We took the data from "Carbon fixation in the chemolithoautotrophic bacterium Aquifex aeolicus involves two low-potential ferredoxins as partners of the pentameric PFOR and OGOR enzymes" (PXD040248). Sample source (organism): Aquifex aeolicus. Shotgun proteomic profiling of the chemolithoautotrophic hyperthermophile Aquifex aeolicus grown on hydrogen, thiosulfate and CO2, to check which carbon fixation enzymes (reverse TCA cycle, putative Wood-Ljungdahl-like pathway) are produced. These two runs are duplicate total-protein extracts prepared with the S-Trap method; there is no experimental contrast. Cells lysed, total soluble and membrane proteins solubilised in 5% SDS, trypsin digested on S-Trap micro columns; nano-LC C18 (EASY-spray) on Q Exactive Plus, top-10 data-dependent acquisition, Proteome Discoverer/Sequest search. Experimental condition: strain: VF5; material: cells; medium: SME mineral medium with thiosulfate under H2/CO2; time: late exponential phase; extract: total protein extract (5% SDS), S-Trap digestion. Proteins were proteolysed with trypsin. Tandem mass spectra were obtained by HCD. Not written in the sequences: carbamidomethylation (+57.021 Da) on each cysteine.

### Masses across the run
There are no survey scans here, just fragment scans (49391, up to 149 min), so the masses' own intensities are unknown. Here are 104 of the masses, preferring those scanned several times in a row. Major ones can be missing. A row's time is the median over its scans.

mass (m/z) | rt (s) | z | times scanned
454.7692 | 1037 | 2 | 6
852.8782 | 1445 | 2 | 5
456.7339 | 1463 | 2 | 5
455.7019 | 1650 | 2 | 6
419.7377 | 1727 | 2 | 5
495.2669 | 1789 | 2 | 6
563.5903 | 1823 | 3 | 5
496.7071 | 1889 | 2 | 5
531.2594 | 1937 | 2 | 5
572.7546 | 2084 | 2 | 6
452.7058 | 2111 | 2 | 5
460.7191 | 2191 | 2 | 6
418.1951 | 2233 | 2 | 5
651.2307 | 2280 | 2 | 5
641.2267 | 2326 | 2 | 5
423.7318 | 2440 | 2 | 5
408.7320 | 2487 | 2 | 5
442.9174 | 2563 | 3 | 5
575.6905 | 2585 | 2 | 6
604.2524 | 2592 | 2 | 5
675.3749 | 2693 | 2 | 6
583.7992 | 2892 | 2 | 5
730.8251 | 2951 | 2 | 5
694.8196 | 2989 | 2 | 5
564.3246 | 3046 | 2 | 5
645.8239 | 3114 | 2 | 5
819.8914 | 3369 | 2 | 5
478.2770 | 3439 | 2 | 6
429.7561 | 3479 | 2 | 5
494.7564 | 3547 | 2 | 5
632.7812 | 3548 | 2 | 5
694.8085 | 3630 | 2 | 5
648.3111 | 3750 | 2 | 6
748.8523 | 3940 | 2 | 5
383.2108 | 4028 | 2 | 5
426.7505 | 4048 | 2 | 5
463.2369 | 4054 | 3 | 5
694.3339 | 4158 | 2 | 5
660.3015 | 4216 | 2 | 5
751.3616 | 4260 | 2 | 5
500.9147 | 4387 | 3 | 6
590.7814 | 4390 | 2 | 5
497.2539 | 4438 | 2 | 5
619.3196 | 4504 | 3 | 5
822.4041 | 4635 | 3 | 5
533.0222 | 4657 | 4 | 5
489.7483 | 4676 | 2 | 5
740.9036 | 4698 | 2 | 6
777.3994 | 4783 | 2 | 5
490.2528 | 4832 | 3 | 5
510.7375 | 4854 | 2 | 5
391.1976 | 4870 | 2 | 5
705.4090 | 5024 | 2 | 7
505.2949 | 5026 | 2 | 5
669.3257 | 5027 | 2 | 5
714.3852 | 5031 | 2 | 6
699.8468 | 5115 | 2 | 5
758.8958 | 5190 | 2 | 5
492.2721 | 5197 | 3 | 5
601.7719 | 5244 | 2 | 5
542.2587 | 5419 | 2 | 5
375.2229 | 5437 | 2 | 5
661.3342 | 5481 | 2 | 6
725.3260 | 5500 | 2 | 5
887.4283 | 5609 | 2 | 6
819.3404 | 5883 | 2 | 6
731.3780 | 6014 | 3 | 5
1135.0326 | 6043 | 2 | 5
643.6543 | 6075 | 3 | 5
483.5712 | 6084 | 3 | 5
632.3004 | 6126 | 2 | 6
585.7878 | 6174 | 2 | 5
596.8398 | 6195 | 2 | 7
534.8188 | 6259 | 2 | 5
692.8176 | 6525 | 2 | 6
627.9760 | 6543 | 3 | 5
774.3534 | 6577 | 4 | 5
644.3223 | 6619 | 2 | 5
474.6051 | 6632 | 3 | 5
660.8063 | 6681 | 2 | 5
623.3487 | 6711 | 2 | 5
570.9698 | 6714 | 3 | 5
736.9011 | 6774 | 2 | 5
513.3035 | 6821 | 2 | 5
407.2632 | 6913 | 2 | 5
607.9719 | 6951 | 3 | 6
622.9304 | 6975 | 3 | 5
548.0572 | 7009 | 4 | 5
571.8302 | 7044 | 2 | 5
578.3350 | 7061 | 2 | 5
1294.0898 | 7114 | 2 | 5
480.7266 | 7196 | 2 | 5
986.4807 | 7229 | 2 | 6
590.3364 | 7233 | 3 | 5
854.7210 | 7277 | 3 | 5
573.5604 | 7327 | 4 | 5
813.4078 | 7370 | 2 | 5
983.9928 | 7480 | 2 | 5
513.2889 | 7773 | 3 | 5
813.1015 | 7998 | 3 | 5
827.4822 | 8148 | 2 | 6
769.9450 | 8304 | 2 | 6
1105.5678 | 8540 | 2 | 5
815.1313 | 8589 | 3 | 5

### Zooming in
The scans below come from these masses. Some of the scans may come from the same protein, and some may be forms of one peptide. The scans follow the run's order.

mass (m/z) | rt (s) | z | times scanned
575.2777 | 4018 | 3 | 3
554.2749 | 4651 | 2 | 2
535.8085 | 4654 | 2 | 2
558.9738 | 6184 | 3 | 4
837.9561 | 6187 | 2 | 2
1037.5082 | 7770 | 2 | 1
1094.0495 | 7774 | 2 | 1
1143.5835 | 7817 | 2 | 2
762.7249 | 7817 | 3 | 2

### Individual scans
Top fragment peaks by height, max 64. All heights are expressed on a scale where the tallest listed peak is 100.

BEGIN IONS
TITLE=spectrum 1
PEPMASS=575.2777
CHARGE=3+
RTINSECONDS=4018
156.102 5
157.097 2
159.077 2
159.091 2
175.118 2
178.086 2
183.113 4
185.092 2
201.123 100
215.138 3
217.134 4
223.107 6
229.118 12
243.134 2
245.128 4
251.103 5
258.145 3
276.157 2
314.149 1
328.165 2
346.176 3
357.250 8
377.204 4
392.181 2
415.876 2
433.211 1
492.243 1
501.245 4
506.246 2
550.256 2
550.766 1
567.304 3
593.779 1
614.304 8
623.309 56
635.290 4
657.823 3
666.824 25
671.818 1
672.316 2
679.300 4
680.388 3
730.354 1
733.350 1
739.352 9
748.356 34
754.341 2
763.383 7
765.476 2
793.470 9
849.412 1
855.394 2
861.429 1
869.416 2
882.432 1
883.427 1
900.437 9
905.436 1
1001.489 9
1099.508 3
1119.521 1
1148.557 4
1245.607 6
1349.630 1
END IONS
Ion assignments: [(276.157, "y2"), (377.204, "y3"), (506.246, "y4"), (635.290, "y5"), (763.383, "y6"), (900.437, "y7"), (1001.489, "y8"), (501.245, "y8++"), (1148.557, "y9"), (1245.607, "y10"), (623.309, "y10++"), (666.824, "y11++"), (748.356, "y12++"), (229.118, "b2"), (392.181, "b3"), (258.145, "y2-H2O"), (882.432, "y7-H2O"), (492.243, "y8-H2O++"), (614.304, "y10-H2O++"), (657.823, "y11-H2O++"), (739.352, "y12-H2O++"), (201.123, "a2"), (157.097, "SP-CO internal"), (185.092, "SP internal"), (217.134, "PF-CO internal"), (223.107, "YS-CO internal"), (245.128, "PF internal"), (251.103, "YS internal"), (328.165, "PFT-H2O internal"), (346.176, "PFT internal"), (433.211, "SPFT internal"), (883.427, "y7-H2O 13C")]
Best match: DIYSPFTHKEETEK
Confidence: confident
Lower-ranked matches: none

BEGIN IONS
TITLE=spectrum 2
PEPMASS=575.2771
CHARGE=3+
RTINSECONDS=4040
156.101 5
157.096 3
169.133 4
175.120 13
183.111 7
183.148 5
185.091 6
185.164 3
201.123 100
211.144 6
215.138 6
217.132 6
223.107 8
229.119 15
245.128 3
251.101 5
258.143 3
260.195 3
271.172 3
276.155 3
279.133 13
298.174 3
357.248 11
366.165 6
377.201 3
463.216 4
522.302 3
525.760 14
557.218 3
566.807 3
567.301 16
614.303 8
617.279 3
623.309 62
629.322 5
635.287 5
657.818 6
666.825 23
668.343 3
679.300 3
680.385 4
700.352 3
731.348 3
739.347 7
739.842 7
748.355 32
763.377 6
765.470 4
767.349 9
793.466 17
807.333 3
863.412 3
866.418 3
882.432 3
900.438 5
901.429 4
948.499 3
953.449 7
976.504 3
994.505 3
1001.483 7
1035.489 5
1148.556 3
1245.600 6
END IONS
Same precursor as scan 1 and at about the same time. Shared peaks include scan 1's y6, y7, y8, y9, y10, y10++, y11++ and y12++.
Ion assignments: [(276.155, "y2"), (377.201, "y3"), (635.287, "y5"), (763.377, "y6"), (900.438, "y7"), (1001.483, "y8"), (1148.556, "y9"), (1245.600, "y10"), (623.309, "y10++"), (666.825, "y11++"), (748.355, "y12++"), (229.119, "b2"), (258.143, "y2-H2O"), (617.279, "y5-H2O"), (882.432, "y7-H2O"), (614.303, "y10-H2O++"), (657.818, "y11-H2O++"), (739.347, "y12-H2O++"), (739.842, "y12-NH3++"), (201.123, "a2"), (157.096, "SP-CO internal"), (185.091, "SP internal"), (217.132, "PF-CO internal"), (223.107, "YS-CO internal"), (245.128, "PF internal"), (251.101, "YS internal")]
Best match: DIYSPFTHKEETEK
Confidence: confident
Lower-ranked matches: none

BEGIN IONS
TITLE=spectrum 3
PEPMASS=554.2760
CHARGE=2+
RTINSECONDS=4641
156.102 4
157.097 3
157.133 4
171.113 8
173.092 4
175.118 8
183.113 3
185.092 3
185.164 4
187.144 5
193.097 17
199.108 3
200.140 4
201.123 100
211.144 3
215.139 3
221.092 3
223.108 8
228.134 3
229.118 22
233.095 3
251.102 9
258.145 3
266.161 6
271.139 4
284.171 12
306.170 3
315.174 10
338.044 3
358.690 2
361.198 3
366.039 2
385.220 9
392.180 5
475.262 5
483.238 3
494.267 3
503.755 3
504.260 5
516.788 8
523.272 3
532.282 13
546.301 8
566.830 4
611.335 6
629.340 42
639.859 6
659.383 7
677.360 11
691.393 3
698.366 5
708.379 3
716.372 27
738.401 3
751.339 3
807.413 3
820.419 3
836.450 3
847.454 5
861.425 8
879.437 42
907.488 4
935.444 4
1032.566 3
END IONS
Compared with scan 2, this peptide measures about 616.27 Da lighter. The peaks in common include that scan's b2. Shifted by that mass, divided by the ion's charge: scan 2's y7 to 284.171 (y2 here), y8 to 385.220 (y3 here), y9 to 532.282 (y4 here), y10 to 629.340 (y5 here), y10++ to 315.174 (y5++ here).
Ion assignments: [(284.171, "y2"), (385.220, "y3"), (532.282, "y4"), (629.340, "y5"), (315.174, "y5++"), (716.372, "y6"), (358.690, "y6++"), (879.437, "y7"), (229.118, "b2"), (392.180, "b3"), (266.161, "y2-H2O"), (611.335, "y5-H2O"), (306.170, "y5-H2O++"), (698.366, "y6-H2O"), (861.425, "y7-H2O"), (201.123, "a2"), (157.097, "SP-CO internal"), (185.092, "SP internal"), (223.108, "YS-CO internal"), (251.102, "YS internal"), (483.238, "PFTH internal")]
Best match: DIYSPFTHK
Confidence: confident
Lower-ranked matches: none

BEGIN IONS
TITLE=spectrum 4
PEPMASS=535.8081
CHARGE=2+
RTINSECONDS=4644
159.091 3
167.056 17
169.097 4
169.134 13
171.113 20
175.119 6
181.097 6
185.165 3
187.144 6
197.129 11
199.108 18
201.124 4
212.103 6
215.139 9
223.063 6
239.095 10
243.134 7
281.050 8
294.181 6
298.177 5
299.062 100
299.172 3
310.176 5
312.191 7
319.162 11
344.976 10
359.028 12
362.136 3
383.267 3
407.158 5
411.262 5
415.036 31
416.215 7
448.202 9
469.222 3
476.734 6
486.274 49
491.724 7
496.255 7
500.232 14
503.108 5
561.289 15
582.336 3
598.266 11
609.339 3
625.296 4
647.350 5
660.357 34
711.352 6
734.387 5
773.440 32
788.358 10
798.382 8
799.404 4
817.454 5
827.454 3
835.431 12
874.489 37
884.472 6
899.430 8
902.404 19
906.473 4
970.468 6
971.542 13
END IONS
Ion assignments: [(319.162, "y3"), (448.202, "y4"), (561.289, "y5"), (660.357, "y6"), (773.440, "y7"), (874.489, "y8"), (971.542, "y9"), (486.274, "y9++"), (197.129, "b2"), (298.177, "b3"), (411.262, "b4"), (169.134, "a2"), (383.267, "a4"), (294.181, "PTI-H2O internal"), (312.191, "PTI internal")]
Best match: VPTIVIEGDK
Confidence: confident
Lower-ranked matches: none

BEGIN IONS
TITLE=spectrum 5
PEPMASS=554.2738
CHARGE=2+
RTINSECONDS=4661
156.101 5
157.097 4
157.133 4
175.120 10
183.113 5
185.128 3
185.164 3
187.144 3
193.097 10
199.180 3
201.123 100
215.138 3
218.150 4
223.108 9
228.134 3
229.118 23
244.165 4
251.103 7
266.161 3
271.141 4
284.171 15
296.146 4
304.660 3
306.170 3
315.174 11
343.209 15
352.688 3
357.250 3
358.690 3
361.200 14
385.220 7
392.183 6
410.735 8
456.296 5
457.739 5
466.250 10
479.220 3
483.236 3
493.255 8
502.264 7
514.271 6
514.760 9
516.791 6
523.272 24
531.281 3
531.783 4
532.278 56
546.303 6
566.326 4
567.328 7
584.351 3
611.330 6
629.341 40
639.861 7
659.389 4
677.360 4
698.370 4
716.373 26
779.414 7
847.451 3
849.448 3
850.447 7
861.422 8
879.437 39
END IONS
Same precursor as scan 3 and at about the same time. Recurring here: that scan's b3, y2, y3, y5, y5++, y6, y6++ and y7.
Ion assignments: [(284.171, "y2"), (385.220, "y3"), (629.341, "y5"), (315.174, "y5++"), (716.373, "y6"), (358.690, "y6++"), (879.437, "y7"), (229.118, "b2"), (392.183, "b3"), (266.161, "y2-H2O"), (611.330, "y5-H2O"), (306.170, "y5-H2O++"), (861.422, "y7-H2O"), (201.123, "a2"), (223.108, "YS-CO internal"), (251.103, "YS internal"), (483.236, "PFTH internal")]
Best match: DIYSPFTHK
Confidence: fairly confident
Lower-ranked matches: none

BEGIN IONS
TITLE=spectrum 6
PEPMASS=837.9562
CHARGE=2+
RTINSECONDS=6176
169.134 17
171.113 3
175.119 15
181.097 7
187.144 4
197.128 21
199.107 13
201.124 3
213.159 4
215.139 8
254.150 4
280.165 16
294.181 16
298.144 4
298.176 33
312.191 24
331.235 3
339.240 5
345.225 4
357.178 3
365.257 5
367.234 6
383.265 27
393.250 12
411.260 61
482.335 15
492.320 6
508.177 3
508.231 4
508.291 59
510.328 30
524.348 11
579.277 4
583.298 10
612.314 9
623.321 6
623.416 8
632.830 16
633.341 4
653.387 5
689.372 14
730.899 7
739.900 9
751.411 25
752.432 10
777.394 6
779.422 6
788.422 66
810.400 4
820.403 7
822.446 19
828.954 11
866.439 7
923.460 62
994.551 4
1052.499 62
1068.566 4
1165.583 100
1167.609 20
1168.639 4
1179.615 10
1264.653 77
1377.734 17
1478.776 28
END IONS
Relative to scan 4, the neutral mass is about 604.30 Da heavier. The peaks in common include scan 4's b2, b3 and b4. Shifted by that mass: scan 4's y3 to 923.460 (y8 here), y4 to 1052.499 (y9 here), y5 to 1165.583 (y10 here), y6 to 1264.653 (y11 here), y7 to 1377.734 (y12 here).
Ion assignments: [(175.119, "y1"), (345.225, "y3"), (508.291, "y4"), (623.321, "y5"), (751.411, "y6"), (866.439, "y7"), (923.460, "y8"), (1052.499, "y9"), (1165.583, "y10"), (583.298, "y10++"), (1264.653, "y11"), (632.830, "y11++"), (1377.734, "y12"), (689.372, "y12++"), (1478.776, "y13"), (739.900, "y13++"), (788.422, "y14++"), (197.128, "b2"), (298.176, "b3"), (411.260, "b4"), (510.328, "b5"), (623.416, "b6"), (730.899, "y13-H2O++"), (779.422, "y14-H2O++"), (280.165, "b3-H2O"), (393.250, "b4-H2O"), (492.320, "b5-H2O"), (169.134, "a2"), (383.265, "a4"), (482.335, "a5"), (828.954, "parent-H2O++"), (171.113, "GI internal"), (181.097, "PT-H2O internal"), (187.144, "TI-CO internal"), (199.107, "PT internal"), (213.159, "IV internal"), (215.139, "TI internal"), (294.181, "PTI-H2O internal"), (312.191, "PTI internal"), (524.348, "PTIVI internal"), (653.387, "PTIVIE internal")]
Best match: VPTIVIEGDKDYGIR
Confidence: confident
Lower-ranked matches: none

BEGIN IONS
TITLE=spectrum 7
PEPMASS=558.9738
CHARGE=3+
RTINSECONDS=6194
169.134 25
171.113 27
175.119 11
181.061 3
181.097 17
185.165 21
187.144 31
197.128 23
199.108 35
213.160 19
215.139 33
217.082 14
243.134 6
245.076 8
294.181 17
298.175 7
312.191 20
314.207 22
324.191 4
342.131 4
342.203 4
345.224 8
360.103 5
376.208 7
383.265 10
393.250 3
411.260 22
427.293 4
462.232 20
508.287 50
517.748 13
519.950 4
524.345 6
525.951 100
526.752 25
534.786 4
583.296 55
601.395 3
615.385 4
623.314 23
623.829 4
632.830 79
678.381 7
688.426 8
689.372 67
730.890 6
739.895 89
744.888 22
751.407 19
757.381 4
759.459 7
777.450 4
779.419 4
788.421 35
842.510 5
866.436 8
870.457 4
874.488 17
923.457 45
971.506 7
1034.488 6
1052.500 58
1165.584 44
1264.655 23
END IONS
Same neutral mass as scan 6, in a different charge state and at about the same time. Shared peaks include scan 6's y9, y10, y10++, y11, y11++, y12++, y13++ and y14++.
Ion assignments: [(175.119, "y1"), (345.224, "y3"), (508.287, "y4"), (623.314, "y5"), (751.407, "y6"), (376.208, "y6++"), (866.436, "y7"), (923.457, "y8"), (462.232, "y8++"), (1052.500, "y9"), (526.752, "y9++"), (1165.584, "y10"), (583.296, "y10++"), (1264.655, "y11"), (632.830, "y11++"), (689.372, "y12++"), (739.895, "y13++"), (788.421, "y14++"), (525.951, "y14+++"), (197.128, "b2"), (298.175, "b3"), (411.260, "b4"), (1034.488, "y9-H2O"), (517.748, "y9-H2O++"), (623.829, "y11-H2O++"), (730.890, "y13-H2O++"), (779.419, "y14-H2O++"), (393.250, "b4-H2O"), (169.134, "a2"), (383.265, "a4"), (171.113, "GI internal"), (181.097, "PT-H2O internal"), (185.165, "IV-CO internal"), (187.144, "TI-CO internal"), (199.108, "PT internal"), (213.160, "IV internal"), (215.139, "TI internal"), (243.134, "IE internal"), (294.181, "PTI-H2O internal"), (312.191, "PTI internal"), (314.207, "TIV internal"), (324.191, "VIE-H2O internal"), (342.203, "VIE internal"), (427.293, "TIVI internal"), (524.345, "PTIVI internal")]
Best match: VPTIVIEGDKDYGIR
Confidence: confident
Lower-ranked matches: none

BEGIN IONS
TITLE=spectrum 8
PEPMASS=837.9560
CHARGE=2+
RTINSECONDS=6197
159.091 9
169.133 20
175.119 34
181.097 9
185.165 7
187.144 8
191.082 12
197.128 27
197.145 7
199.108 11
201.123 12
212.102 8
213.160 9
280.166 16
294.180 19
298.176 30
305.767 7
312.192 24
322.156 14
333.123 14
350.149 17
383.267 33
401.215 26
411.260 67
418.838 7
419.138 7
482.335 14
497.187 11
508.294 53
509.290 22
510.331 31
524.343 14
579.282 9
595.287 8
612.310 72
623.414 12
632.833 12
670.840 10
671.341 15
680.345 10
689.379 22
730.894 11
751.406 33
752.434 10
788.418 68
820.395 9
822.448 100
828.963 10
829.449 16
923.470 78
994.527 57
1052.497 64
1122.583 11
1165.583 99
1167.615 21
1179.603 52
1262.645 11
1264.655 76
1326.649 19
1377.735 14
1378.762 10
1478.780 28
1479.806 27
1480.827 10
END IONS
The same precursor as scan 6 and at about the same time. Shared peaks include that scan's y9, y10, y11, y11++, y12, y12++, y13 and y14++.
Ion assignments: [(175.119, "y1"), (508.294, "y4"), (751.406, "y6"), (923.470, "y8"), (1052.497, "y9"), (1165.583, "y10"), (1264.655, "y11"), (632.833, "y11++"), (1377.735, "y12"), (689.379, "y12++"), (1478.780, "y13"), (788.418, "y14++"), (197.128, "b2"), (298.176, "b3"), (411.260, "b4"), (510.331, "b5"), (623.414, "b6"), (1167.615, "b11"), (730.894, "y13-H2O++"), (280.166, "b3-H2O"), (169.133, "a2"), (383.267, "a4"), (482.335, "a5"), (828.963, "parent-H2O++"), (829.449, "parent-NH3++"), (181.097, "PT-H2O internal"), (185.165, "IV-CO internal"), (199.108, "PT internal"), (213.160, "IV internal"), (294.180, "PTI-H2O internal"), (312.192, "PTI internal"), (524.343, "PTIVI internal")]
Best match: VPTIVIEGDKDYGIR
Confidence: confident
Lower-ranked matches: none

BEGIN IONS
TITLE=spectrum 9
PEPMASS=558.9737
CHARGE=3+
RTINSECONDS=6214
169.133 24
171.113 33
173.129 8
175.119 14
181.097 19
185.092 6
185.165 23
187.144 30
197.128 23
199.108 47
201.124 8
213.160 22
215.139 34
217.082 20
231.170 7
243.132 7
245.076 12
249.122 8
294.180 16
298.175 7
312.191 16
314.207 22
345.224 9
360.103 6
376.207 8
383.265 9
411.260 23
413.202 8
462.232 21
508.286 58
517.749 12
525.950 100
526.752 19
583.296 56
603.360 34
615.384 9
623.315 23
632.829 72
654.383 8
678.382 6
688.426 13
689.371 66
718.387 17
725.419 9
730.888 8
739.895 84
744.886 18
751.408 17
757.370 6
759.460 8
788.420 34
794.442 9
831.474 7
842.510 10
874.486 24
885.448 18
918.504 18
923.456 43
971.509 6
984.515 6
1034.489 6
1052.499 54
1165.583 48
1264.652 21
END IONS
Same precursor as scan 7 and at about the same time. Recurring here: scan 7's y10, y10++, y11, y11++, y12++, y13++, y14++ and y14+++.
Ion assignments: [(175.119, "y1"), (345.224, "y3"), (508.286, "y4"), (623.315, "y5"), (751.408, "y6"), (376.207, "y6++"), (923.456, "y8"), (462.232, "y8++"), (1052.499, "y9"), (526.752, "y9++"), (1165.583, "y10"), (583.296, "y10++"), (1264.652, "y11"), (632.829, "y11++"), (689.371, "y12++"), (739.895, "y13++"), (788.420, "y14++"), (525.950, "y14+++"), (197.128, "b2"), (298.175, "b3"), (411.260, "b4"), (1034.489, "y9-H2O"), (517.749, "y9-H2O++"), (730.888, "y13-H2O++"), (169.133, "a2"), (383.265, "a4"), (171.113, "GI internal"), (181.097, "PT-H2O internal"), (185.165, "IV-CO internal"), (187.144, "TI-CO internal"), (199.108, "PT internal"), (213.160, "IV internal"), (215.139, "TI internal"), (243.132, "IE internal"), (294.180, "PTI-H2O internal"), (312.191, "PTI internal"), (314.207, "TIV internal")]
Best match: VPTIVIEGDKDYGIR
Confidence: confident
Lower-ranked matches: none

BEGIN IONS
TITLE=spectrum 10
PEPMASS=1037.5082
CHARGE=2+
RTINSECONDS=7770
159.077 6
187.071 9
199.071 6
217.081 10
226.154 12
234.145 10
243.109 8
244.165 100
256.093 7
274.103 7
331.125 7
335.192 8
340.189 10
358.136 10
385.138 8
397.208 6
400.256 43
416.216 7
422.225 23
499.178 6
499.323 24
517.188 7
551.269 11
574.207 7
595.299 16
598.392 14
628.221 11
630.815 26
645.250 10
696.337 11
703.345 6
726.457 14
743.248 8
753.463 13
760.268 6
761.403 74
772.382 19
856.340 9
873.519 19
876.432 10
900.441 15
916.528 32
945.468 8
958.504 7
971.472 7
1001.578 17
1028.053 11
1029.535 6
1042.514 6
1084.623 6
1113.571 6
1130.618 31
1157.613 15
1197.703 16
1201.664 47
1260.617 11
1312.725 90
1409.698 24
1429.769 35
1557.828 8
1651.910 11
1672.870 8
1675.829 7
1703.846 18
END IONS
Ion assignments: [(244.165, "y2"), (400.256, "y4"), (499.323, "y5"), (598.392, "y6"), (726.457, "y7"), (873.519, "y8"), (1001.578, "y9"), (1130.618, "y10"), (1201.664, "y11"), (1429.769, "y13"), (1557.828, "y14"), (187.071, "b2"), (274.103, "b3"), (517.188, "b5"), (645.250, "b6"), (760.268, "b7"), (226.154, "y2-H2O"), (971.472, "y18-NH3++"), (256.093, "b3-H2O"), (385.138, "b4-H2O"), (499.178, "b5-H2O"), (628.221, "b6-NH3"), (743.248, "b7-NH3"), (856.340, "b8-NH3"), (159.077, "a2"), (199.071, "SE-H2O internal"), (217.081, "SE internal"), (243.109, "NQ internal"), (331.125, "SEN internal"), (358.136, "NQD internal")]
Best match: DASENQDLAEQFQVVGVPK
Confidence: confident
Lower-ranked matches: none

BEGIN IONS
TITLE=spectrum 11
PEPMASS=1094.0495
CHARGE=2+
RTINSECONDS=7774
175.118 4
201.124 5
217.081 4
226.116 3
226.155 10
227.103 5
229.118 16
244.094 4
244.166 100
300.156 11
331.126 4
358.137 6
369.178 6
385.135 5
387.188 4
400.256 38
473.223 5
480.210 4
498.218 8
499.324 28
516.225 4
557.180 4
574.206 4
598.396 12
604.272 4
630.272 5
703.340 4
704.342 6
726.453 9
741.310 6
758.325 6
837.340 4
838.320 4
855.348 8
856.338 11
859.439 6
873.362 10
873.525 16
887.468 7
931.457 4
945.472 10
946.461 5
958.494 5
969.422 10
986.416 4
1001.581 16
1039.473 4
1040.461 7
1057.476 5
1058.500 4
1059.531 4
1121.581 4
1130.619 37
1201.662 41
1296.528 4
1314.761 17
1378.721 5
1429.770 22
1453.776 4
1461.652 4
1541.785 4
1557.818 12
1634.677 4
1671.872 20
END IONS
Relative to scan 10, the neutral mass is about 113.08 Da heavier. Recurring here: scan 10's y6, y7, y8, y9, y10, y11, y13 and y14. Moved by the same mass: scan 10's b2 to 300.156 (b3 here), b3 to 387.188 (b4 here), b5 to 630.272 (b6 here), b6 to 758.325 (b7 here), b7 to 873.362 (b8 here).
Ion assignments: [(244.166, "y2"), (400.256, "y4"), (499.324, "y5"), (598.396, "y6"), (726.453, "y7"), (873.525, "y8"), (1001.581, "y9"), (1130.619, "y10"), (1201.662, "y11"), (1314.761, "y12"), (1429.770, "y13"), (1557.818, "y14"), (1671.872, "y15"), (229.118, "b2"), (300.156, "b3"), (387.188, "b4"), (516.225, "b5"), (630.272, "b6"), (758.325, "b7"), (873.362, "b8"), (1057.476, "b10"), (1461.652, "b13"), (226.155, "y2-H2O"), (369.178, "b4-H2O"), (498.218, "b5-H2O"), (741.310, "b7-NH3"), (855.348, "b8-H2O"), (856.338, "b8-NH3"), (969.422, "b9-NH3"), (1039.473, "b10-H2O"), (1040.461, "b10-NH3"), (201.124, "a2"), (217.081, "SE internal"), (244.094, "EN internal"), (331.126, "SEN internal"), (358.137, "NQD internal")]
Best match: IDASENQDLAEQFQVVGVPK
Confidence: confident
Lower-ranked matches: none

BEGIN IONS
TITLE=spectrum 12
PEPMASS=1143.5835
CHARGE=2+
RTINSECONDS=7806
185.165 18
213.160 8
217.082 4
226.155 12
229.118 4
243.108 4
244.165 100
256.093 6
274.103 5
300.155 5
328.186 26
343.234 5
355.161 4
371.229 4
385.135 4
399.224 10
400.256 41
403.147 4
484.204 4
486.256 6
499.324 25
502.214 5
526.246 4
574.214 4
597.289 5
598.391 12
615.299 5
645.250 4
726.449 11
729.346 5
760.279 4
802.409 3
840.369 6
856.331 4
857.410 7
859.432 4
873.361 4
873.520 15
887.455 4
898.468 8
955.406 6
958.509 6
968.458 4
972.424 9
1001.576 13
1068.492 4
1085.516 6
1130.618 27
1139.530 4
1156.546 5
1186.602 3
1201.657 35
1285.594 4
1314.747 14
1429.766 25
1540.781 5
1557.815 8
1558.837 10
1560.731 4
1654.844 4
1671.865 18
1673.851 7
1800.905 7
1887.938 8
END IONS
Relative to scan 11, this peptide measures about 99.07 Da heavier. Shared peaks include that scan's y8, y9, y10, y11, y12, y13, y14 and y15. Shifted by that mass: that scan's b2 to 328.186 (b3 here), b3 to 399.224 (b4 here), b4 to 486.256 (b5 here), b5 to 615.299 (b6 here), b6 to 729.346 (b7 here).
Ion assignments: [(244.165, "y2"), (343.234, "y3"), (400.256, "y4"), (499.324, "y5"), (598.391, "y6"), (726.449, "y7"), (873.520, "y8"), (1001.576, "y9"), (1130.618, "y10"), (1201.657, "y11"), (1314.747, "y12"), (1429.766, "y13"), (1557.815, "y14"), (1671.865, "y15"), (1800.905, "y16"), (1887.938, "y17"), (213.160, "b2"), (328.186, "b3"), (399.224, "b4"), (486.256, "b5"), (615.299, "b6"), (729.346, "b7"), (972.424, "b9"), (1085.516, "b10"), (1156.546, "b11"), (1285.594, "b12"), (1560.731, "b14"), (226.155, "y2-H2O"), (1654.844, "y15-NH3"), (597.289, "b6-H2O"), (840.369, "b8-NH3"), (955.406, "b9-NH3"), (1068.492, "b10-NH3"), (1139.530, "b11-NH3"), (185.165, "a2"), (371.229, "a4"), (217.082, "SE internal"), (229.118, "ID internal"), (243.108, "NQ internal"), (256.093, "DAS-H2O internal"), (274.103, "DAS internal"), (300.155, "IDA internal"), (403.147, "DASE internal")]
Best match: VIDASENQDLAEQFQVVGVPK
Confidence: confident
Lower-ranked matches: none

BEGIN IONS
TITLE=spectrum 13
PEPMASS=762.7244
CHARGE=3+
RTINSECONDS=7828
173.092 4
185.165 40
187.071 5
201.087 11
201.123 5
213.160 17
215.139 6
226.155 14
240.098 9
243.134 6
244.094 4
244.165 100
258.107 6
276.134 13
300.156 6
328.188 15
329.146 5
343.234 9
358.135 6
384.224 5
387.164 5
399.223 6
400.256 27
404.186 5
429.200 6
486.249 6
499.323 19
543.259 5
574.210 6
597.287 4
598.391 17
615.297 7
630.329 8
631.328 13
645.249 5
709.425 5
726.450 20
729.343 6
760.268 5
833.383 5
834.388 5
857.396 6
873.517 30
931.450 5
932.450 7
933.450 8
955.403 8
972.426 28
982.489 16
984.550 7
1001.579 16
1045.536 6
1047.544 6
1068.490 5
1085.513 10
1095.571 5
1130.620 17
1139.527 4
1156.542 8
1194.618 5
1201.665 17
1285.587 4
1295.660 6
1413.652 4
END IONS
The same neutral mass as scan 12, in a different charge state and at about the same time. Shared peaks include that scan's y4, y5, y6, y7, y8, y9, y10 and y11.
Ion assignments: [(244.165, "y2"), (343.234, "y3"), (400.256, "y4"), (499.323, "y5"), (598.391, "y6"), (726.450, "y7"), (873.517, "y8"), (1001.579, "y9"), (1130.620, "y10"), (1201.665, "y11"), (213.160, "b2"), (328.188, "b3"), (399.223, "b4"), (486.249, "b5"), (615.297, "b6"), (729.343, "b7"), (857.396, "b8"), (972.426, "b9"), (1085.513, "b10"), (1156.542, "b11"), (1285.587, "b12"), (1413.652, "b13"), (226.155, "y2-H2O"), (709.425, "y7-NH3"), (984.550, "y9-NH3"), (597.287, "b6-H2O"), (955.403, "b9-NH3"), (1068.490, "b10-NH3"), (1139.527, "b11-NH3"), (185.165, "a2"), (173.092, "AE-CO internal"), (201.087, "AE internal"), (240.098, "EQ-H2O internal"), (244.094, "EN internal"), (258.107, "EQ internal"), (276.134, "QF internal"), (329.146, "AEQ internal"), (358.135, "NQD internal"), (384.224, "QVVG internal")]
Best match: VIDASENQDLAEQFQVVGVPK
Confidence: confident
Lower-ranked matches: none
Probable second peptide in the scan: GEIELPYEEAVFK/2 at m/z 762.38, with b2 187.071, b3 300.156, b4 429.200, y8 982.489, y9 1095.571

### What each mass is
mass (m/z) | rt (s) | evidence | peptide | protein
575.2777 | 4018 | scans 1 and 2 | DIYSPFTHKEETEK | gua
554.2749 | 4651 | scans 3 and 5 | DIYSPFTHK | gua
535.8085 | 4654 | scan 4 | VPTIVIEGDK | gua
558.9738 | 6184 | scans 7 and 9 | VPTIVIEGDKDYGIR | gua
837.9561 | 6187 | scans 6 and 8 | VPTIVIEGDKDYGIR | gua
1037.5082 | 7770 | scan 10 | DASENQDLAEQFQVVGVPK | gua
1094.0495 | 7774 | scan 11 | IDASENQDLAEQFQVVGVPK | gua
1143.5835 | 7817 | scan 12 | VIDASENQDLAEQFQVVGVPK | gua
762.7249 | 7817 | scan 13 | VIDASENQDLAEQFQVVGVPK | gua

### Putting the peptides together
- Scans 1, 2, 3, 4, 5, 6, 7, 8, 9, 10, 11, 12 and 13: 7 peptides of Glutaredoxin-like protein (gua, O66753). These scans cover residues 63-76, 82-96 and 172-192 of its 229 residues.